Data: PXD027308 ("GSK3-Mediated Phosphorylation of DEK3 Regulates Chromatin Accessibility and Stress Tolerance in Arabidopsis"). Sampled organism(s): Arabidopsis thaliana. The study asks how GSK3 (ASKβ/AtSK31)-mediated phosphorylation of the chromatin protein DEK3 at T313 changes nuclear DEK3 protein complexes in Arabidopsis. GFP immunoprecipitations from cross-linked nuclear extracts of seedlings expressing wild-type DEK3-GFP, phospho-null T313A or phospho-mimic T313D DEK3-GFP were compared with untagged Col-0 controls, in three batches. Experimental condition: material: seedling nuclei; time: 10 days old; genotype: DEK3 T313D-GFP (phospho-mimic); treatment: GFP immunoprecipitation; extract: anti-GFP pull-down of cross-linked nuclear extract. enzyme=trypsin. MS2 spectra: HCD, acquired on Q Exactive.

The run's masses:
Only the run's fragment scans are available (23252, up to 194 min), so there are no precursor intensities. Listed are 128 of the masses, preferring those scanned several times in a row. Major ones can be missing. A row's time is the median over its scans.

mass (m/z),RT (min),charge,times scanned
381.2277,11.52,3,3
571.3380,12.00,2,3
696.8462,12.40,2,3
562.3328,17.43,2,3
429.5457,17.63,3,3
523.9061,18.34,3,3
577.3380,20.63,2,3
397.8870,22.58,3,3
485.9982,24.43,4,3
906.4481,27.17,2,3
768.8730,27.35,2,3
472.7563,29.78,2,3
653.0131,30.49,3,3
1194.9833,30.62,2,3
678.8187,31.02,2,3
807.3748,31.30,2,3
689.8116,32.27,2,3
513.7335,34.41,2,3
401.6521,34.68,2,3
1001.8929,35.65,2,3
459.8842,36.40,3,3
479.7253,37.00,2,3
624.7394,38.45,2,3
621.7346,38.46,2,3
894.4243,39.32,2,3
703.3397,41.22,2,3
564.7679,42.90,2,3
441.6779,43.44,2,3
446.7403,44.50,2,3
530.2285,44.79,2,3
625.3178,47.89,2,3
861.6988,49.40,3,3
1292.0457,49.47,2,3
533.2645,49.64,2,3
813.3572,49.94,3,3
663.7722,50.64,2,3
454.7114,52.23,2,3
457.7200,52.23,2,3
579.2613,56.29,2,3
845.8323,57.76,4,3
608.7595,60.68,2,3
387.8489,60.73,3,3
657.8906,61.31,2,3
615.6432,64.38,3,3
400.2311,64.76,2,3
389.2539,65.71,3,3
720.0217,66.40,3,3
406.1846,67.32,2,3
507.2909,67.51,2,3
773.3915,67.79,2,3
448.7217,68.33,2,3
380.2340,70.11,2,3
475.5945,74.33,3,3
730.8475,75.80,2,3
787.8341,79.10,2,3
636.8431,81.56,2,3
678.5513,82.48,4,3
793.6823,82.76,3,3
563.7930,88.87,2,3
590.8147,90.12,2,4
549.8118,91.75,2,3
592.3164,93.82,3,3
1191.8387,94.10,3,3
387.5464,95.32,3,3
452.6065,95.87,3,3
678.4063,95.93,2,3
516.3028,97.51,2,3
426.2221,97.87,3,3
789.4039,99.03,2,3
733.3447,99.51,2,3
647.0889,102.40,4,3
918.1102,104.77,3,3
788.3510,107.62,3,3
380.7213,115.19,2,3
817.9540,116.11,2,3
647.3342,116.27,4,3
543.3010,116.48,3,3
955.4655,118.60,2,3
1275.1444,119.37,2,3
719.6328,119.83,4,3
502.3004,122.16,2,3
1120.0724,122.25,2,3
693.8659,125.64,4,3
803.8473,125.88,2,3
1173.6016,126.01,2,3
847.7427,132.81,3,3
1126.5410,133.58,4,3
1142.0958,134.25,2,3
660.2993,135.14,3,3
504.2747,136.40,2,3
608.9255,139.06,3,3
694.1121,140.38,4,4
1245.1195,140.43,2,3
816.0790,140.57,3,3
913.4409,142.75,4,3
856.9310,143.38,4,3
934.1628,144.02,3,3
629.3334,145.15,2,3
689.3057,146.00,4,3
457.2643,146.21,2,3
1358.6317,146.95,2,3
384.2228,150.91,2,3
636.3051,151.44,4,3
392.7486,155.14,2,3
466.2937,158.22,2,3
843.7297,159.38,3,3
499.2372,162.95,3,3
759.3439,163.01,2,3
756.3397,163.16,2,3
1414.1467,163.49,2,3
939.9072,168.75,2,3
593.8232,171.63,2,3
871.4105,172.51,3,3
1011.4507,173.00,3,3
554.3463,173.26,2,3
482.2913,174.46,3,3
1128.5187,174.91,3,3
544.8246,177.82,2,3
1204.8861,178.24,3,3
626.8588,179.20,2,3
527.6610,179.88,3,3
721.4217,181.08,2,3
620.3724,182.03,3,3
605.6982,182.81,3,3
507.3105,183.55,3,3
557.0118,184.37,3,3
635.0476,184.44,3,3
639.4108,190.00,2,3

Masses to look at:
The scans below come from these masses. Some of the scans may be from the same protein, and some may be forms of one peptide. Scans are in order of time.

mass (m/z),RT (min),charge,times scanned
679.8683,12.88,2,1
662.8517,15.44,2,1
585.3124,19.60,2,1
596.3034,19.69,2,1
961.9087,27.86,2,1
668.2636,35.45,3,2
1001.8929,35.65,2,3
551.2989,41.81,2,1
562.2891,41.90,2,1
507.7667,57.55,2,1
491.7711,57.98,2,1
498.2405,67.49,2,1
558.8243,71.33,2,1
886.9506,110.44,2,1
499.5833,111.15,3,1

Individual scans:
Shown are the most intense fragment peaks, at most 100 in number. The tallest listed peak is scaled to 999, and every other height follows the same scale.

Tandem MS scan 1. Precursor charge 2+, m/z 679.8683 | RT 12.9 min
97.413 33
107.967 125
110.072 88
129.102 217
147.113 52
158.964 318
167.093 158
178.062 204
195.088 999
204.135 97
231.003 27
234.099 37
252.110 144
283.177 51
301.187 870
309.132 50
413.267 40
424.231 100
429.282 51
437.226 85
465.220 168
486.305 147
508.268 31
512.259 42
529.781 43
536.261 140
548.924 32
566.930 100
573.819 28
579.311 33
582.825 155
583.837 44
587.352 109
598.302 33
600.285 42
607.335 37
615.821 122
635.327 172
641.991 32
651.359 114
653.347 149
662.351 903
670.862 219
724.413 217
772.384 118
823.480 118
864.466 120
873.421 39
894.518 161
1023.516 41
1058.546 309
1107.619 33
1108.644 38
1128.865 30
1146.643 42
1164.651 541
Rank 1: GHGGGVAVHTGKPGK 99%
Marked peaks:
- imm(H), 110.072
- y(1)-H2O, 129.102
- y(1), 147.113
- a(2), 167.093
- b(2), 195.088
- y(2), 204.135
- b(3)-H2O, 234.099
- b(3), 252.110
- y(3)-H2O, 283.177
- y(3), 301.187
- b(4), 309.132
- int(HTGK), 424.231
- y(4), 429.282
- b(10)++, 437.226
- b(6), 465.220
- y(5), 486.305
- b(12)++, 529.781
- b(7), 536.261
- y(13)-H2O++, 573.819
- y(13)++, 582.825
- y(6), 587.352
- b(14)-NH3++, 598.302
- a(8), 607.335
- b(8), 635.327
- y(14)++, 651.359
- p-H2O++, 670.862
- y(7), 724.413
- b(9), 772.384
- y(8), 823.480
- y(9), 894.518
- b(12), 1058.546
- y(12), 1107.619
- y(13)-H2O, 1146.643
- y(13), 1164.651

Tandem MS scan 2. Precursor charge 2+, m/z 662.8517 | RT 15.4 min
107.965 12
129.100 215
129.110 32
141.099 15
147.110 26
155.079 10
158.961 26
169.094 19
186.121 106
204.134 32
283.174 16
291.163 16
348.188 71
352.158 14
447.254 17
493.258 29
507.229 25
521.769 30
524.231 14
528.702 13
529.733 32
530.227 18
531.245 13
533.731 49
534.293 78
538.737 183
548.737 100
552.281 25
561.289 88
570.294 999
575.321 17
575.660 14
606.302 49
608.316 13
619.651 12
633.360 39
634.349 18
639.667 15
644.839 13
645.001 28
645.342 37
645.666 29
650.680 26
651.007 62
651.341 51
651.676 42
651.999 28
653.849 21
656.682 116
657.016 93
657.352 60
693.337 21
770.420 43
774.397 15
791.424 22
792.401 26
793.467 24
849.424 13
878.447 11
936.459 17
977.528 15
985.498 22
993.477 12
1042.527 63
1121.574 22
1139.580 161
Rank 1: GKPGGGTHVSVGSGK 99%
Marked peaks:
- y(1), 147.110
- b(2)-NH3, 169.094
- b(2), 186.121
- y(2), 204.134
- b(3), 283.174
- y(3), 291.163
- y(4), 348.188
- y(5), 447.254
- y(11)++, 493.258
- int(PGGGTH), 507.229
- y(12)++, 521.769
- y(6), 534.293
- b(13)-H2O++, 552.281
- b(13)++, 561.289
- y(13)++, 570.294
- y(7), 633.360
- y(14)++, 634.349
- p-H2O++, 653.849
- y(8), 770.420
- b(9)-NH3, 774.397
- b(9), 791.424
- b(10), 878.447
- b(11), 977.528
- y(11), 985.498
- y(12), 1042.527
- b(13), 1121.574
- y(13), 1139.580

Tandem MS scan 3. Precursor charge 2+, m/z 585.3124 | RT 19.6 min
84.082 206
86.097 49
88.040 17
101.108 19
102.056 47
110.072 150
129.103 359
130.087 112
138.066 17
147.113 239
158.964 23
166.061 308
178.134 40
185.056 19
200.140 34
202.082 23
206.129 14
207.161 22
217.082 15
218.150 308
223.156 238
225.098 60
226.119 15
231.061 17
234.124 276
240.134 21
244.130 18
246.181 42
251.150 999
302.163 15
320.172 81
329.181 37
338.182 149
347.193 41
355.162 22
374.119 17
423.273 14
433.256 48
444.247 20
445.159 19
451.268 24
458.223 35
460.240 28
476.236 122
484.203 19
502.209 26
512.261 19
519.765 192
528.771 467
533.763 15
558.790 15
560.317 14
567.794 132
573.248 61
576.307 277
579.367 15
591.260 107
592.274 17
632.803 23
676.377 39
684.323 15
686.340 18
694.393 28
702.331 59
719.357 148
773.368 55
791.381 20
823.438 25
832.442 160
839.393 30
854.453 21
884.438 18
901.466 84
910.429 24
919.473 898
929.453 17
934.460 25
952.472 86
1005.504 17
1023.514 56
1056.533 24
Rank 1: LHSIKDEEAK 99%
Marked peaks:
- imm(K-NH3), 84.082
- imm(L/I), 86.097
- imm(D), 88.040
- imm(K), 101.108
- imm(E), 102.056
- imm(H), 110.072
- y(1)-H2O, 129.103
- y(1)-NH3, 130.087
- y(1), 147.113
- y(2)-H2O, 200.140
- y(2), 218.150
- a(2), 223.156
- int(HS), 225.098
- int(KD), 244.130
- b(2), 251.150
- b(3)-H2O, 320.172
- y(3)-H2O, 329.181
- b(3), 338.182
- y(3), 347.193
- int(DEE), 374.119
- a(4), 423.273
- b(4)-H2O, 433.256
- int(SIKD), 444.247
- int(DEEA), 445.159
- b(4), 451.268
- y(4)-H2O, 458.223
- y(8)++, 460.240
- y(4), 476.236
- b(9)++, 512.261
- y(9)-H2O++, 519.765
- y(9)++, 528.771
- y(5)-H2O, 573.248
- p-H2O++, 576.307
- b(5), 579.367
- y(5), 591.260
- b(6)-H2O, 676.377
- b(6), 694.393
- y(6)-NH3, 702.331
- y(6), 719.357
- b(7), 823.438
- y(7), 832.442
- y(8)-H2O, 901.466
- y(8), 919.473
- b(8)-H2O, 934.460
- b(8), 952.472
- b(9)-H2O, 1005.504
- b(9), 1023.514
- y(9), 1056.533

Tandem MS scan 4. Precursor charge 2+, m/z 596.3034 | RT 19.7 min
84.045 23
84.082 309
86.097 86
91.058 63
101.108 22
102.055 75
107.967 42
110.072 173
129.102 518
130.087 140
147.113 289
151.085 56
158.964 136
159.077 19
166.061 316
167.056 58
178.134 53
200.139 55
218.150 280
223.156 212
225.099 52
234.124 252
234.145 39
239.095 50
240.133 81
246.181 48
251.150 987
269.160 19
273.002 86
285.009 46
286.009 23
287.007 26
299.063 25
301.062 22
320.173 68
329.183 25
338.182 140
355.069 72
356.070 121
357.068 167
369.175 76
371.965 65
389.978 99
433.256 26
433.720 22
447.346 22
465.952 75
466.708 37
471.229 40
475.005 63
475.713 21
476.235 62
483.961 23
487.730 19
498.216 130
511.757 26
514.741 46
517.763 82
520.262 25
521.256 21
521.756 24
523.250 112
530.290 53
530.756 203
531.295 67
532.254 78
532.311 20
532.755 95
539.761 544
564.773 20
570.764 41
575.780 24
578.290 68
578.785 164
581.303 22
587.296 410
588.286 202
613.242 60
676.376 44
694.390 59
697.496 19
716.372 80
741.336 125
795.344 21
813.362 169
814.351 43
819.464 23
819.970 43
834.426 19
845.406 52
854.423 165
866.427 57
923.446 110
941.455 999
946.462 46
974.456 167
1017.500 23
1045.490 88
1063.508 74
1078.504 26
Relative to scan 3, the neutral mass is about 21.98 Da heavier. Shared peaks include that scan's b(2), b(3), b(6), y(1) and y(2). Moved by the same mass, divided by the ion's charge: that scan's b(8) to 974.456, b(9) to 1045.490, b(9)++ to 523.250, y(3) to 369.175, y(4) to 498.216.
Rank 1: LHSIKDEEAK plus a sodium ion in place of a proton (+21.982 Da), site not determined 90%
Marked peaks:
- imm(E-H2O), 84.045
- imm(K-NH3), 84.082
- imm(L/I), 86.097
- imm(K), 101.108
- imm(E), 102.055
- imm(H), 110.072
- y(1)-H2O, 129.102
- y(1)-NH3, 130.087
- y(1), 147.113
- y(2)-H2O, 200.139
- y(2), 218.150
- a(2), 223.156
- int(HS), 225.099
- b(2), 251.150
- b(3)-H2O, 320.173
- b(3), 338.182
- y(3), 369.175
- b(4)-H2O, 433.256
- y(8)++, 471.229
- b(8)++, 487.730
- y(4), 498.216
- b(9)-NH3++, 514.741
- b(9)++, 523.250
- y(9)-H2O++, 530.756
- y(9)++, 539.761
- p-H2O++, 587.296
- y(5), 613.242
- b(6)-H2O, 676.376
- b(6), 694.390
- y(6), 741.336
- y(7), 854.423
- y(8)-H2O, 923.446
- y(8), 941.455
- a(8), 946.462
- b(8), 974.456
- a(9), 1017.500
- b(9), 1045.490
- y(9), 1078.504

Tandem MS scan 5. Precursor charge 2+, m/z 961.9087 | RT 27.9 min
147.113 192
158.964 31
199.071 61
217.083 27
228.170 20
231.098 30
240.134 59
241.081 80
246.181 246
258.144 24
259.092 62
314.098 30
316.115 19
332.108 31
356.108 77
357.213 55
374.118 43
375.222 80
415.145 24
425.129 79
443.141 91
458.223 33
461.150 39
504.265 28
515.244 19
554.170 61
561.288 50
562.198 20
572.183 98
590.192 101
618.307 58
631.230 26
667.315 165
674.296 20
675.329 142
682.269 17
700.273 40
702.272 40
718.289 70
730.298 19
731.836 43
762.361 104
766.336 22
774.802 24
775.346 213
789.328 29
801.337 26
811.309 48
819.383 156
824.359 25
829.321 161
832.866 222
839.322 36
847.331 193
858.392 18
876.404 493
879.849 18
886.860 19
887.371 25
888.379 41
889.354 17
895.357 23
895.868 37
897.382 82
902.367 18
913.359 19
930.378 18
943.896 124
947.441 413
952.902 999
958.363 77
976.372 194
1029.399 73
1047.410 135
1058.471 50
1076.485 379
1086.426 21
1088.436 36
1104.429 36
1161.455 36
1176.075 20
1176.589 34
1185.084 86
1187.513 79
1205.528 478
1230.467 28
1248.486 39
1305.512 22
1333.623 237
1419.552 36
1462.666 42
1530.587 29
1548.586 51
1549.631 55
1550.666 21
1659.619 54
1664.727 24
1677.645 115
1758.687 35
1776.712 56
Rank 1: EEDSEKEEAGGSGGGEEVK 99%
Marked peaks:
- y(1), 147.113
- int(SE-H2O), 199.071
- int(SE), 217.083
- y(2)-H2O, 228.170
- a(2), 231.098
- int(EK-H2O), 240.134
- b(2)-H2O, 241.081
- y(2), 246.181
- int(EK), 258.144
- b(2), 259.092
- int(EDS-H2O), 314.098
- int(GEE), 316.115
- int(EDS), 332.108
- b(3)-H2O, 356.108
- y(3)-H2O, 357.213
- b(3), 374.118
- y(3), 375.222
- b(4)-H2O, 443.141
- int(KEEA), 458.223
- b(4), 461.150
- y(4), 504.265
- y(5), 561.288
- a(5), 562.198
- b(5)-H2O, 572.183
- b(5), 590.192
- y(6), 618.307
- y(14)++, 667.315
- y(7), 675.329
- b(6)-H2O, 700.273
- b(6), 718.289
- y(15)++, 731.836
- y(8), 762.361
- b(16)++, 774.802
- y(16)++, 775.346
- y(9), 819.383
- y(17)-NH3++, 824.359
- b(7)-H2O, 829.321
- y(17)++, 832.866
- b(17)++, 839.322
- b(7), 847.331
- y(10)-H2O, 858.392
- y(10), 876.404
- b(18)-H2O++, 879.849
- y(18)-H2O++, 888.379
- y(18)++, 897.382
- y(11), 947.441
- p-H2O++, 952.902
- b(8)-H2O, 958.363
- b(8), 976.372
- b(9)-H2O, 1029.399
- b(9), 1047.410
- y(12)-H2O, 1058.471
- y(12), 1076.485
- b(10)-H2O, 1086.426
- b(10), 1104.429
- b(11), 1161.455
- y(13)-H2O, 1187.513
- y(13), 1205.528
- b(12)-H2O, 1230.467
- b(12), 1248.486
- b(13), 1305.512
- y(14), 1333.623
- b(15), 1419.552
- y(15), 1462.666
- b(16)-H2O, 1530.587
- b(16), 1548.586
- b(17)-H2O, 1659.619
- y(17), 1664.727
- b(17), 1677.645
- b(18)-H2O, 1758.687
- b(18), 1776.712

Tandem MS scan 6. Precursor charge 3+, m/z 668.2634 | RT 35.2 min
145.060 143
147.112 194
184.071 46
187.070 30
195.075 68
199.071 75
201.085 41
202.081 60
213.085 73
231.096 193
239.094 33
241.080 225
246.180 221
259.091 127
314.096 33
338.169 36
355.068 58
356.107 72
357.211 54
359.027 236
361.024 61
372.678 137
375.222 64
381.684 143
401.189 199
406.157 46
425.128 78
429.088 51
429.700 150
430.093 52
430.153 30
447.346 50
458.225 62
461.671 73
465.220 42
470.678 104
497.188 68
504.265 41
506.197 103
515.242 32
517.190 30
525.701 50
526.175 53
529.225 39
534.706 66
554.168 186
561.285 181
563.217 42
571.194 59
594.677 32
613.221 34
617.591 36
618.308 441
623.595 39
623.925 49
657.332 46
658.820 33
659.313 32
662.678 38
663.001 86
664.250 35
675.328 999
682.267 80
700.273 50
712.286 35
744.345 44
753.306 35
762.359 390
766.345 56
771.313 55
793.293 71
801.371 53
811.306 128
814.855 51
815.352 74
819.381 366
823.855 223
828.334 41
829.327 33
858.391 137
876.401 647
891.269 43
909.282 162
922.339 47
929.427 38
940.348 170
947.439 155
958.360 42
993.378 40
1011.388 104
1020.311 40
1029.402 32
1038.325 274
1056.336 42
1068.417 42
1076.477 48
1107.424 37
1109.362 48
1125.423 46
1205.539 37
Against scan 5, the neutral mass is about 79.97 Da heavier. Recurring here: that scan's y(5), y(6), y(7), y(8), y(9), y(10), y(11) and y(12). Moved by the same mass: that scan's b(8) to 1056.336.
Rank 1: EEDS[+79.9663]EKEEAGGSGGGEEVK 95%
Marked peaks:
- int(GS), 145.060
- y(1), 147.112
- int(GGS-H2O), 184.071
- int(GE), 187.070
- int(EA), 201.085
- int(GGS), 202.081
- a(2), 231.096
- b(2)-H2O, 241.080
- y(2), 246.180
- b(2), 259.091
- y(7)++, 338.169
- b(3)-H2O, 356.107
- y(3)-H2O, 357.211
- y(8)-H2O++, 372.678
- y(3), 375.222
- y(8)++, 381.684
- y(9)-H2O++, 401.189
- y(10)-H2O++, 429.700
- int(KEEA), 458.225
- y(11)-H2O++, 465.220
- y(4), 504.265
- y(5), 561.285
- y(6), 618.308
- y(7), 675.328
- b(6)-H3PO4, 700.273
- y(8)-H2O, 744.345
- y(8), 762.359
- y(16)-H3PO4++, 766.345
- y(9)-H2O, 801.371
- y(9), 819.381
- y(17)-H3PO4++, 823.855
- y(10)-H2O, 858.391
- y(10), 876.401
- b(7)-H2O, 909.282
- y(11)-H2O, 929.427
- y(11), 947.439
- b(8)-H3PO4, 958.360
- b(9)-H3PO4, 1029.402
- b(8)-H2O, 1038.325
- b(8), 1056.336
- y(12), 1076.477
- b(9)-H2O, 1109.362

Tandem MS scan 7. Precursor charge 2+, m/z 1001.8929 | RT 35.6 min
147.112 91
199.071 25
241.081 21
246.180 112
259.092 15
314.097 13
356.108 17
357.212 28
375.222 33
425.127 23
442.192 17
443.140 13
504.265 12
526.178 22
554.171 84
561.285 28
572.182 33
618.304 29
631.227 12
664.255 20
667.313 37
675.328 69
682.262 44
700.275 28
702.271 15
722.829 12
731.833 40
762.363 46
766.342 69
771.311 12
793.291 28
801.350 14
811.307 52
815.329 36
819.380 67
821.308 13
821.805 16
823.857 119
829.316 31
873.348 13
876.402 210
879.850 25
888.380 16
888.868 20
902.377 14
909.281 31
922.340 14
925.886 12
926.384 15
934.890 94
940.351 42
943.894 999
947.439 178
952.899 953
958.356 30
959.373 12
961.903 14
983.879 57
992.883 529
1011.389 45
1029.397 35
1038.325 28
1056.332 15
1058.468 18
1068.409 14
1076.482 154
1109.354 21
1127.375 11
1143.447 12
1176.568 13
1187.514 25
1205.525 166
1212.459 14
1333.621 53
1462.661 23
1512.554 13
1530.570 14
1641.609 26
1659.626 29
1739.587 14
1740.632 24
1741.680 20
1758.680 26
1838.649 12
Same neutral mass as scan 6, in a different charge state and at about the same time. Shared peaks include that scan's y(5), y(6), y(7), y(8), y(9), y(10), y(11) and y(12).
Rank 1: EEDS[+79.9663]EKEEAGGSGGGEEVK 99%
Marked peaks:
- y(1), 147.112
- b(2)-H2O, 241.081
- y(2), 246.180
- b(2), 259.092
- b(3)-H2O, 356.108
- y(3)-H2O, 357.212
- y(3), 375.222
- b(4)-H3PO4, 443.140
- y(4), 504.265
- y(5), 561.285
- b(5)-H3PO4, 572.182
- y(6), 618.304
- y(14)++, 667.313
- y(7), 675.328
- b(6)-H3PO4, 700.275
- y(15)-H2O++, 722.829
- y(15)++, 731.833
- y(8), 762.363
- y(16)-H3PO4++, 766.342
- y(16)++, 815.329
- y(9), 819.380
- y(17)-H3PO4++, 823.857
- b(7)-H3PO4, 829.316
- y(10), 876.402
- b(18)-H3PO4++, 879.850
- y(18)-H3PO4++, 888.380
- b(7)-H2O, 909.281
- y(11), 947.439
- p-H3PO4++, 952.899
- b(8)-H3PO4, 958.356
- p-H2O++, 992.883
- b(9)-H3PO4, 1029.397
- b(8)-H2O, 1038.325
- b(8), 1056.332
- y(12)-H2O, 1058.468
- y(12), 1076.482
- b(9)-H2O, 1109.354
- b(9), 1127.375
- b(11)-H3PO4, 1143.447
- y(13)-H2O, 1187.514
- y(13), 1205.525
- y(14), 1333.621
- y(15), 1462.661
- b(16)-H3PO4, 1530.570
- b(17)-H3PO4, 1659.626
- b(17)-H2O, 1739.587
- b(18)-H3PO4, 1758.680
- b(18)-H2O, 1838.649

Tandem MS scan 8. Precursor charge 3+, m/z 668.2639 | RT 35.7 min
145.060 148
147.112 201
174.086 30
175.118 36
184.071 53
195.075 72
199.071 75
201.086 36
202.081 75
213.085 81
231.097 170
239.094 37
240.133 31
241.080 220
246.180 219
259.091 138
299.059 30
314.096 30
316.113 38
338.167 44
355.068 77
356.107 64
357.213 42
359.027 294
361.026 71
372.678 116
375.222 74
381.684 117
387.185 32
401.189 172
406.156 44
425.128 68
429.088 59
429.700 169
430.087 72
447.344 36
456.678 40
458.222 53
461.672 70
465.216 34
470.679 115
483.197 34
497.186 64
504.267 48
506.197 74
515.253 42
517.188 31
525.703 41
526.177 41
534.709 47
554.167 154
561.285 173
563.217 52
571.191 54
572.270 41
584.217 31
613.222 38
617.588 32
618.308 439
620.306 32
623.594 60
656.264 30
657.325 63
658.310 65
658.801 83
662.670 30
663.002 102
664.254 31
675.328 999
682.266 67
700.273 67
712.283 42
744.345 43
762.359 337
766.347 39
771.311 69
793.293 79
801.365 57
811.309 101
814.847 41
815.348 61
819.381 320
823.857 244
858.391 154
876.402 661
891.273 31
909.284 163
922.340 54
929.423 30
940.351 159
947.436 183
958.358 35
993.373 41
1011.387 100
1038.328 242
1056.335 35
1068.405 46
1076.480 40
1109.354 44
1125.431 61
Same neutral mass as scan 7, in a different charge state and at about the same time. Recurring here: scan 7's y(5), y(6), y(7), y(8), y(9), y(10), y(11) and y(12).
Rank 1: EEDS[+79.9663]EKEEAGGSGGGEEVK 90%
Marked peaks:
- int(GS), 145.060
- y(1), 147.112
- int(GGS-H2O), 184.071
- int(EA), 201.086
- int(GGS), 202.081
- a(2), 231.097
- b(2)-H2O, 241.080
- y(2), 246.180
- b(2), 259.091
- int(GEE), 316.113
- y(7)++, 338.167
- b(3)-H2O, 356.107
- y(3)-H2O, 357.213
- y(8)-H2O++, 372.678
- y(3), 375.222
- y(8)++, 381.684
- int(EKE), 387.185
- y(9)-H2O++, 401.189
- y(10)-H2O++, 429.700
- int(KEEA), 458.222
- y(11)-H2O++, 465.216
- y(4), 504.267
- y(5), 561.285
- y(6), 618.308
- y(14)-NH3++, 658.801
- y(7), 675.328
- b(6)-H3PO4, 700.273
- y(8)-H2O, 744.345
- y(8), 762.359
- y(16)-H3PO4++, 766.347
- y(9)-H2O, 801.365
- y(9), 819.381
- y(17)-H3PO4++, 823.857
- y(10)-H2O, 858.391
- y(10), 876.402
- b(7)-H2O, 909.284
- y(11)-H2O, 929.423
- y(11), 947.436
- b(8)-H3PO4, 958.358
- b(8)-H2O, 1038.328
- b(8), 1056.335
- y(12), 1076.480
- b(9)-H2O, 1109.354

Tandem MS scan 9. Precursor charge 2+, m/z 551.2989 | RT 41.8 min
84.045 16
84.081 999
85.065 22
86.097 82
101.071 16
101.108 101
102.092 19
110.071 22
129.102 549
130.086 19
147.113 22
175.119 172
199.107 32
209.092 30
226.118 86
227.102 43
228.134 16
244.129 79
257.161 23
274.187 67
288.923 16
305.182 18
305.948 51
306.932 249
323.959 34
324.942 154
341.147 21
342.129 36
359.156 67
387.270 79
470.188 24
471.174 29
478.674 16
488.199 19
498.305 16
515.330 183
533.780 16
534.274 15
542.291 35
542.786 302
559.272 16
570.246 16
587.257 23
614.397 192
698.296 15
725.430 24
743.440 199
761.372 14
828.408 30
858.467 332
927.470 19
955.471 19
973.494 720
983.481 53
Rank 1: KDDEVQIVR 99%
Marked peaks:
- imm(E-H2O), 84.045
- imm(K-NH3), 84.081
- imm(L/I), 86.097
- imm(Q), 101.071
- a(1), 101.108
- y(1), 175.119
- b(2)-H2O, 226.118
- b(2)-NH3, 227.102
- int(VQ), 228.134
- b(2), 244.129
- y(2)-NH3, 257.161
- y(2), 274.187
- b(3)-H2O, 341.147
- b(3)-NH3, 342.129
- b(3), 359.156
- y(3), 387.270
- b(4)-H2O, 470.188
- b(4)-NH3, 471.174
- b(4), 488.199
- y(4)-NH3, 498.305
- y(4), 515.330
- p-H2O++, 542.291
- p-NH3++, 542.786
- b(5)-NH3, 570.246
- y(5), 614.397
- b(6)-NH3, 698.296
- y(6)-H2O, 725.430
- y(6), 743.440
- b(7), 828.408
- y(7), 858.467
- b(8), 927.470
- y(8), 973.494

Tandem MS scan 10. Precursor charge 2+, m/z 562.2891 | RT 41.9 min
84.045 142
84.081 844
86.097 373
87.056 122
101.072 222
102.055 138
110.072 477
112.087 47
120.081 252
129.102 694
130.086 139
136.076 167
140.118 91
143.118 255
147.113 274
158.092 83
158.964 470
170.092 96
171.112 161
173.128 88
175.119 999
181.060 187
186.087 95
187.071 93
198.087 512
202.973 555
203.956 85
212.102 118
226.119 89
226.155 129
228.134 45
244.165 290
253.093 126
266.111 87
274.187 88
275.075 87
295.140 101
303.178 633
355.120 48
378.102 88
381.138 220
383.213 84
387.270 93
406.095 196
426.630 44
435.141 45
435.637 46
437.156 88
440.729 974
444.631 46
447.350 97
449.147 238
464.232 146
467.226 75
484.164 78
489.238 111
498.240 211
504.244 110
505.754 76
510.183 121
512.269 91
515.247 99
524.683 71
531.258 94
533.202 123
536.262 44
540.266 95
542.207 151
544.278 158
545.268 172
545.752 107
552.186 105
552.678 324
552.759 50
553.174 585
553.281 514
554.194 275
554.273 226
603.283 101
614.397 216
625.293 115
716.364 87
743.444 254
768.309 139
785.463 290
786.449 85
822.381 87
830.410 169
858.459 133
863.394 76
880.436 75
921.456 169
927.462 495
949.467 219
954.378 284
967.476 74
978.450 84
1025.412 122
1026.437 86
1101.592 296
Against scan 9, this peptide measures about 21.98 Da heavier. The peaks in common include that scan's y(1), y(2), y(3), y(5), y(6) and y(7). Moved by the same mass: scan 9's b(2) to 266.111, b(3) to 381.138, b(4) to 510.183, b(8) to 949.467.
Rank 1: KDDEVQIVR, carrying a sodium ion in place of a proton (+21.982 Da) at an undetermined site 90%
Marked peaks:
- imm(E-H2O), 84.045
- imm(K-NH3), 84.081
- imm(L/I), 86.097
- imm(Q), 101.072
- imm(E), 102.055
- imm(R-NH3), 112.087
- y(1)-NH3, 158.092
- y(1), 175.119
- b(2), 266.111
- y(2), 274.187
- b(3), 381.138
- y(3), 387.270
- y(8)-H2O++, 489.238
- y(8)++, 498.240
- b(4), 510.183
- p-H2O++, 553.281
- y(5), 614.397
- y(6), 743.444
- y(7), 858.459
- b(8), 949.467
- y(8)-NH3, 978.450

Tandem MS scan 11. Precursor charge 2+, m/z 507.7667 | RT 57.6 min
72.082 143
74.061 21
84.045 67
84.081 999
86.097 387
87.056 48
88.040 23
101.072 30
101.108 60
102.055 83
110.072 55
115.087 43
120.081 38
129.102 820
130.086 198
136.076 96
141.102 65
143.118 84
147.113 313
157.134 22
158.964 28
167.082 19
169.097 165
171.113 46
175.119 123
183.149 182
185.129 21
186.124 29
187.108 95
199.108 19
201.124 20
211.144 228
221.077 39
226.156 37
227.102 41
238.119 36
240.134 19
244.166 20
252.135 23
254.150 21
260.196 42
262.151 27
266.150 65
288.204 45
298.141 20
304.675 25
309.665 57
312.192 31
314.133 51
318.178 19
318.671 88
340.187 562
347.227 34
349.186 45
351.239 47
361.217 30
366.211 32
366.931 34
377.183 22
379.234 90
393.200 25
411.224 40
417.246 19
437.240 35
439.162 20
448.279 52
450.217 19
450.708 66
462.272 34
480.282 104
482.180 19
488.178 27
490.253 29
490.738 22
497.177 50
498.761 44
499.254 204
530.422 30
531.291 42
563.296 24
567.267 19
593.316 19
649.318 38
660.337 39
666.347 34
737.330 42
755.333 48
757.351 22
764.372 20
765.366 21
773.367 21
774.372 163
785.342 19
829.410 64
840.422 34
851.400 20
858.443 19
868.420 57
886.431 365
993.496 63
Rank 1: KGYW[+31.9898]TSLK 90%
Marked peaks:
- imm(T), 74.061
- imm(K-NH3), 84.081
- imm(L/I), 86.097
- a(1), 101.108
- y(1)-H2O, 129.102
- y(1)-NH3, 130.086
- imm(Y), 136.076
- y(1), 147.113
- b(2)-NH3, 169.097
- b(2), 186.124
- y(2), 260.196
- y(3), 347.227
- b(3), 349.186
- int(GYW[+31.9898]), 439.162
- y(4), 448.279
- p-H2O++, 498.761
- p-NH3++, 499.254
- y(5)-NH3, 649.318
- y(5), 666.347
- b(6)-H2O, 737.330
- b(6), 755.333
- y(6), 829.410
- a(7), 840.422
- b(7)-NH3, 851.400
- b(7), 868.420
- y(7), 886.431

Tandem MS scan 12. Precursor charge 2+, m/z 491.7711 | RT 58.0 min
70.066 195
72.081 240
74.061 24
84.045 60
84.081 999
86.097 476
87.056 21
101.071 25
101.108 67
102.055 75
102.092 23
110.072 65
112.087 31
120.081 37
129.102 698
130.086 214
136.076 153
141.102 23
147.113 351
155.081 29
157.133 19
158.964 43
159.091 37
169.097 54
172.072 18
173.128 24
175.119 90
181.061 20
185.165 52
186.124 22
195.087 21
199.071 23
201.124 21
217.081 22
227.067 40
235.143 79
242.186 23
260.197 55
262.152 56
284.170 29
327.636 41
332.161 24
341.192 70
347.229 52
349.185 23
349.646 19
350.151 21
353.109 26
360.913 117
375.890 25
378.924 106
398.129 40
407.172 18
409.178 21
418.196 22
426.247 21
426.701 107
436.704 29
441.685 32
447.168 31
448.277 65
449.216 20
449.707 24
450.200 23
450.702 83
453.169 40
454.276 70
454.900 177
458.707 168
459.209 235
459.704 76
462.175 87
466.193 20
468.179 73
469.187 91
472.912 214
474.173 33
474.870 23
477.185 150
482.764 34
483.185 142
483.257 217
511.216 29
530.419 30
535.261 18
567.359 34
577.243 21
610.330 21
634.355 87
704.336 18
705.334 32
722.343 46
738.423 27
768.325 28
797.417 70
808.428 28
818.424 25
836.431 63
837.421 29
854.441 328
Compared with scan 11, this peptide measures about 31.99 Da lighter. Shared peaks include that scan's b(2), b(3), y(1), y(2), y(3) and y(4). Moved by the same mass: scan 11's b(7) to 836.431, y(5) to 634.355, y(6) to 797.417, y(7) to 854.441.
Rank 1: KGYWTSLK 99%
Marked peaks:
- imm(T), 74.061
- imm(K-NH3), 84.081
- imm(L/I), 86.097
- a(1), 101.108
- y(1)-H2O, 129.102
- y(1)-NH3, 130.086
- imm(Y), 136.076
- y(1), 147.113
- imm(W), 159.091
- b(2)-NH3, 169.097
- b(2), 186.124
- y(2)-H2O, 242.186
- y(2), 260.197
- b(3)-NH3, 332.161
- y(3), 347.229
- b(3), 349.185
- int(GYW), 407.172
- y(4), 448.277
- p-H2O++, 482.764
- p-NH3++, 483.257
- b(4), 535.261
- y(5), 634.355
- b(6)-H2O, 705.334
- y(6), 797.417
- b(7)-H2O, 818.424
- b(7), 836.431
- y(7)-NH3, 837.421
- y(7), 854.441

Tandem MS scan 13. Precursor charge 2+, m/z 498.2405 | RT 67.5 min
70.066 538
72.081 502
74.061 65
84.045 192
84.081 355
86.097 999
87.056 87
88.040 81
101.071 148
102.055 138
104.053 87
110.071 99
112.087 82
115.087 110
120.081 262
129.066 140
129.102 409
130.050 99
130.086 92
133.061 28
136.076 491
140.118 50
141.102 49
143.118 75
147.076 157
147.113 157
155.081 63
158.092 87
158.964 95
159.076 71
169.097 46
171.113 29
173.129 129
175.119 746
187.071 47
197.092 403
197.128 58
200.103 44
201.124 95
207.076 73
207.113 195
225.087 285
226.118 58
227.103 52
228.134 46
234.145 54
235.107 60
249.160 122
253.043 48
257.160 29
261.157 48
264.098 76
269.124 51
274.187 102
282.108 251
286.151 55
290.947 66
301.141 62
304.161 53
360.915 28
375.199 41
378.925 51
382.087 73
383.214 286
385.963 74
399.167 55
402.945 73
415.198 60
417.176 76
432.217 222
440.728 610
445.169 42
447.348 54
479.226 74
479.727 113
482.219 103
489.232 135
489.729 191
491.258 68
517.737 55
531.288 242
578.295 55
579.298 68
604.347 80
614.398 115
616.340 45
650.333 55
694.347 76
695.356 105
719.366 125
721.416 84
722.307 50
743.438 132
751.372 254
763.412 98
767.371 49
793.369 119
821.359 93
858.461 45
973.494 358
Rank 1: DDEVQIVR plus a sodium ion in place of a proton (+21.982 Da), site not determined 25%
Marked peaks:
- imm(V), 72.081
- imm(E-H2O), 84.045
- imm(L/I), 86.097
- imm(D), 88.040
- imm(Q), 101.071
- imm(E), 102.055
- imm(R-NH3), 112.087
- y(1)-NH3, 158.092
- y(1), 175.119
- b(2), 253.043
- y(2)-NH3, 257.160
- y(2), 274.187
- b(3), 382.087
- p-H2O++, 489.232
- p-NH3++, 489.729
- y(5), 614.398
- b(6), 722.307
- y(6), 743.438
- a(7), 793.369
- b(7), 821.359
- y(7), 858.461

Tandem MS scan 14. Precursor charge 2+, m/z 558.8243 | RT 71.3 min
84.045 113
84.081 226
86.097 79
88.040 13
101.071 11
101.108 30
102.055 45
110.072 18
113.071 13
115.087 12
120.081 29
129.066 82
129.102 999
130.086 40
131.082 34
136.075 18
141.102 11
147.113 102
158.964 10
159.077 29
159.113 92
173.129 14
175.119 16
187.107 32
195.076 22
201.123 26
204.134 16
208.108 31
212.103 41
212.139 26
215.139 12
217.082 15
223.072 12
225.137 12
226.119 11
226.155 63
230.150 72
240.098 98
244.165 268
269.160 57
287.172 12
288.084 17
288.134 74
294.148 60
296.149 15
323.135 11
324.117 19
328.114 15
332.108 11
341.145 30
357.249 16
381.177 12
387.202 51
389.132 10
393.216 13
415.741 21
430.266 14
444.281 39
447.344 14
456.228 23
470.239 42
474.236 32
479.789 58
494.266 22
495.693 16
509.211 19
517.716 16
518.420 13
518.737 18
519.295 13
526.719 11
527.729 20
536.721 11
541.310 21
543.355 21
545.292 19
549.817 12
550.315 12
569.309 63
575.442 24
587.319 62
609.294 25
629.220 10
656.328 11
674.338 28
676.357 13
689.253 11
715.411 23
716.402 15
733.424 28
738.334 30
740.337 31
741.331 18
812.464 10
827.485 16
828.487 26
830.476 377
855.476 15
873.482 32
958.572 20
Rank 1: GTKPW[+3.9949]VSLPK 90%
Marked peaks:
- imm(K-NH3), 84.081
- imm(L/I), 86.097
- imm(K), 101.108
- y(1)-H2O, 129.102
- y(1)-NH3, 130.086
- a(2), 131.082
- y(1), 147.113
- b(2), 159.077
- y(2)-H2O, 226.155
- y(2), 244.165
- b(3)-H2O, 269.160
- b(3), 287.172
- y(3), 357.249
- int(PW[+3.9949]V), 387.202
- y(7)++, 415.741
- y(4), 444.281
- int(PW[+3.9949]VS), 474.236
- y(8)++, 479.789
- y(5), 543.355
- p-H2O++, 549.817
- p-NH3++, 550.315
- int(PW[+3.9949]VSL), 587.319
- y(6)-H2O, 715.411
- y(6)-NH3, 716.402
- y(6), 733.424
- y(7)-H2O, 812.464
- y(7), 830.476
- b(8)-H2O, 855.476
- b(8), 873.482
- y(8), 958.572

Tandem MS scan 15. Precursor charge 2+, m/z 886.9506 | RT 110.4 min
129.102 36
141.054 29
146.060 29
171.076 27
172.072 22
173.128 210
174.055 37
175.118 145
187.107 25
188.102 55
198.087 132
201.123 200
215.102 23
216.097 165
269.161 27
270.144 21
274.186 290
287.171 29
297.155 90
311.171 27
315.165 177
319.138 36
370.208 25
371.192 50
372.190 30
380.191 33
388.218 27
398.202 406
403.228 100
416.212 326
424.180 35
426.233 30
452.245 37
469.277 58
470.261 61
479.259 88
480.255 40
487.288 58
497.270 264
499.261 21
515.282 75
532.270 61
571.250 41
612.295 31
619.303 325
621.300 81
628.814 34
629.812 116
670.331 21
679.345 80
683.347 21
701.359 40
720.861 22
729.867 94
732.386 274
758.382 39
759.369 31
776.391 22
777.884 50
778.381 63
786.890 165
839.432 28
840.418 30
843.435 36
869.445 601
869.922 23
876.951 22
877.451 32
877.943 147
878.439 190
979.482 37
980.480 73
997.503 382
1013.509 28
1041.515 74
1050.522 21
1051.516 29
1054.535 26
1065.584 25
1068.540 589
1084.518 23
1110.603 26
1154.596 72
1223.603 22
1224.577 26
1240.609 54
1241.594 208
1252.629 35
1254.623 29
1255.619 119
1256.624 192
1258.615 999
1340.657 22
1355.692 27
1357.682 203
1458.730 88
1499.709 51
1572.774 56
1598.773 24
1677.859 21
Rank 1: SLNTVW[+3.9949]AQHLSEEVR 90%
Marked peaks:
- a(2), 173.128
- y(1), 175.118
- int(NT-CO), 188.102
- int(NT-H2O), 198.087
- b(2), 201.123
- int(NT), 216.097
- y(2), 274.186
- a(3), 287.171
- b(3)-H2O, 297.155
- b(3), 315.165
- a(4), 388.218
- b(4)-H2O, 398.202
- y(3), 403.228
- b(4), 416.212
- a(5), 487.288
- b(5)-H2O, 497.270
- y(8)++, 499.261
- b(5), 515.282
- y(4), 532.270
- y(5), 619.303
- y(10)-NH3++, 621.300
- y(10)++, 629.812
- y(11)++, 679.345
- y(12)-H2O++, 720.861
- y(12)++, 729.867
- y(6), 732.386
- b(7)-H2O, 758.382
- b(7)-NH3, 759.369
- b(7), 776.391
- y(13)-H2O++, 777.884
- y(13)-NH3++, 778.381
- y(13)++, 786.890
- y(14)++, 843.435
- y(7), 869.445
- p-H2O++, 877.943
- p-NH3++, 878.439
- y(8)-NH3, 980.480
- y(8), 997.503
- a(9), 1013.509
- b(9), 1041.515
- y(9)-H2O, 1050.522
- y(9)-NH3, 1051.516
- y(9), 1068.540
- b(10), 1154.596
- b(11)-H2O, 1223.603
- y(10)-H2O, 1240.609
- y(10)-NH3, 1241.594
- y(10), 1258.615
- y(11)-NH3, 1340.657
- y(11), 1357.682
- y(12), 1458.730
- b(13), 1499.709
- y(13), 1572.774
- b(14), 1598.773

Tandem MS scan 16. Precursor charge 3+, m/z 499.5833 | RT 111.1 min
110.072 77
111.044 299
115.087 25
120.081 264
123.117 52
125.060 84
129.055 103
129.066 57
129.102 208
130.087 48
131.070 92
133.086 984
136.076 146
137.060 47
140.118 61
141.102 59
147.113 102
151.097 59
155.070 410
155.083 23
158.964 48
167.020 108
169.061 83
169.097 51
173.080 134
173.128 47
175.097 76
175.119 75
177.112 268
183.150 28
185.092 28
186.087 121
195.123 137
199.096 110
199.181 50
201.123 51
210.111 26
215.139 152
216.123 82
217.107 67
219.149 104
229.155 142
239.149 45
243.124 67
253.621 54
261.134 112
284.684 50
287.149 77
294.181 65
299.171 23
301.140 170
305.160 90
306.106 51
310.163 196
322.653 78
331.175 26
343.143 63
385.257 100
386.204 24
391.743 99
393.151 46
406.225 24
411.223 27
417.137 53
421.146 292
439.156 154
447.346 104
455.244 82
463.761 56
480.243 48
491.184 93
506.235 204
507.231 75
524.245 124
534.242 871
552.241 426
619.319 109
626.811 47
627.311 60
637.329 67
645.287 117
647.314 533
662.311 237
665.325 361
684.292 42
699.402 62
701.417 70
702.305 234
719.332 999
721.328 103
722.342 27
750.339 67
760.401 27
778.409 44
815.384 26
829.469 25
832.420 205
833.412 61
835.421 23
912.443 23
Rank 1: EGDHIIIGQC[+45.9877]RPL 45%; alternatively EGDHLIIGQC[+45.9877]RPL 45%
Marked peaks (first sequence):
- imm(H), 110.072
- b(2)-H2O, 169.061
- y(2), 229.155
- int(IGQ), 299.171
- y(3), 385.257
- b(4)-H2O, 421.146
- b(4), 439.156
- int(GQC[+45.9877]R), 491.184
- a(5), 524.245
- b(5), 552.241
- a(6), 637.329
- y(5)-NH3, 645.287
- b(6)-H2O, 647.314
- y(5), 662.311
- b(6), 665.325
- y(6)-NH3, 702.305
- y(6), 719.332
- b(7)-H2O, 760.401
- b(7), 778.409
- y(7)-NH3, 815.384
- y(7), 832.420

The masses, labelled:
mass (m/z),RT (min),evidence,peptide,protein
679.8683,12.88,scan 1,GHGGGVAVHTGKPGK,RD22
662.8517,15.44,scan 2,GKPGGGTHVSVGSGK,RD22
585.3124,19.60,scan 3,LHSIKDEEAK,RPS4D (or a close relative)
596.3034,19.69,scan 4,LHSIKDEEAK with a sodium ion in place of a proton (+21.982 Da) (unlocalised),RPS4D (or a close relative)
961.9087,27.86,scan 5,EEDSEKEEAGGSGGGEEVK,DEK3
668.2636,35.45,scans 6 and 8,EEDS[+79.9663]EKEEAGGSGGGEEVK,DEK3
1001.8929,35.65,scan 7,EEDS[+79.9663]EKEEAGGSGGGEEVK,DEK3
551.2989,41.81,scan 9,KDDEVQIVR,RPL26A
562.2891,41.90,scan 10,KDDEVQIVR with a sodium ion in place of a proton (+21.982 Da); the site is not settled,RPL26A
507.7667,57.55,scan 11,KGYW[+31.9898]TSLK,rpl32
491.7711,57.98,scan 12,KGYWTSLK,rpl32
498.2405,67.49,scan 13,"DDEVQIVR and a sodium ion in place of a proton (+21.982 Da), position not fixed by the fragments (only a guess)","RPL26A, if the peptide is right"
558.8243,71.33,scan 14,GTKPW[+3.9949]VSLPK,RPS4D (or a close relative)
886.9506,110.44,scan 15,SLNTVW[+3.9949]AQHLSEEVR,ARP1
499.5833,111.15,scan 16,EGDHIIIGQC[+45.9877]RPL (I or L uncertain),RPS11A

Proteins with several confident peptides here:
- Scans 1 and 2: 2 peptides of BURP domain protein RD22 (RD22, Q08298). These scans cover residues 94-123 of its 392 residues.
- Scans 3, 4 and 14: 2 peptides of Small ribosomal subunit protein eS4x (RPS4D, Q8VYK6). These scans cover residues 111-120 and 231-240 of its 262 residues. Each could also come from a close relative.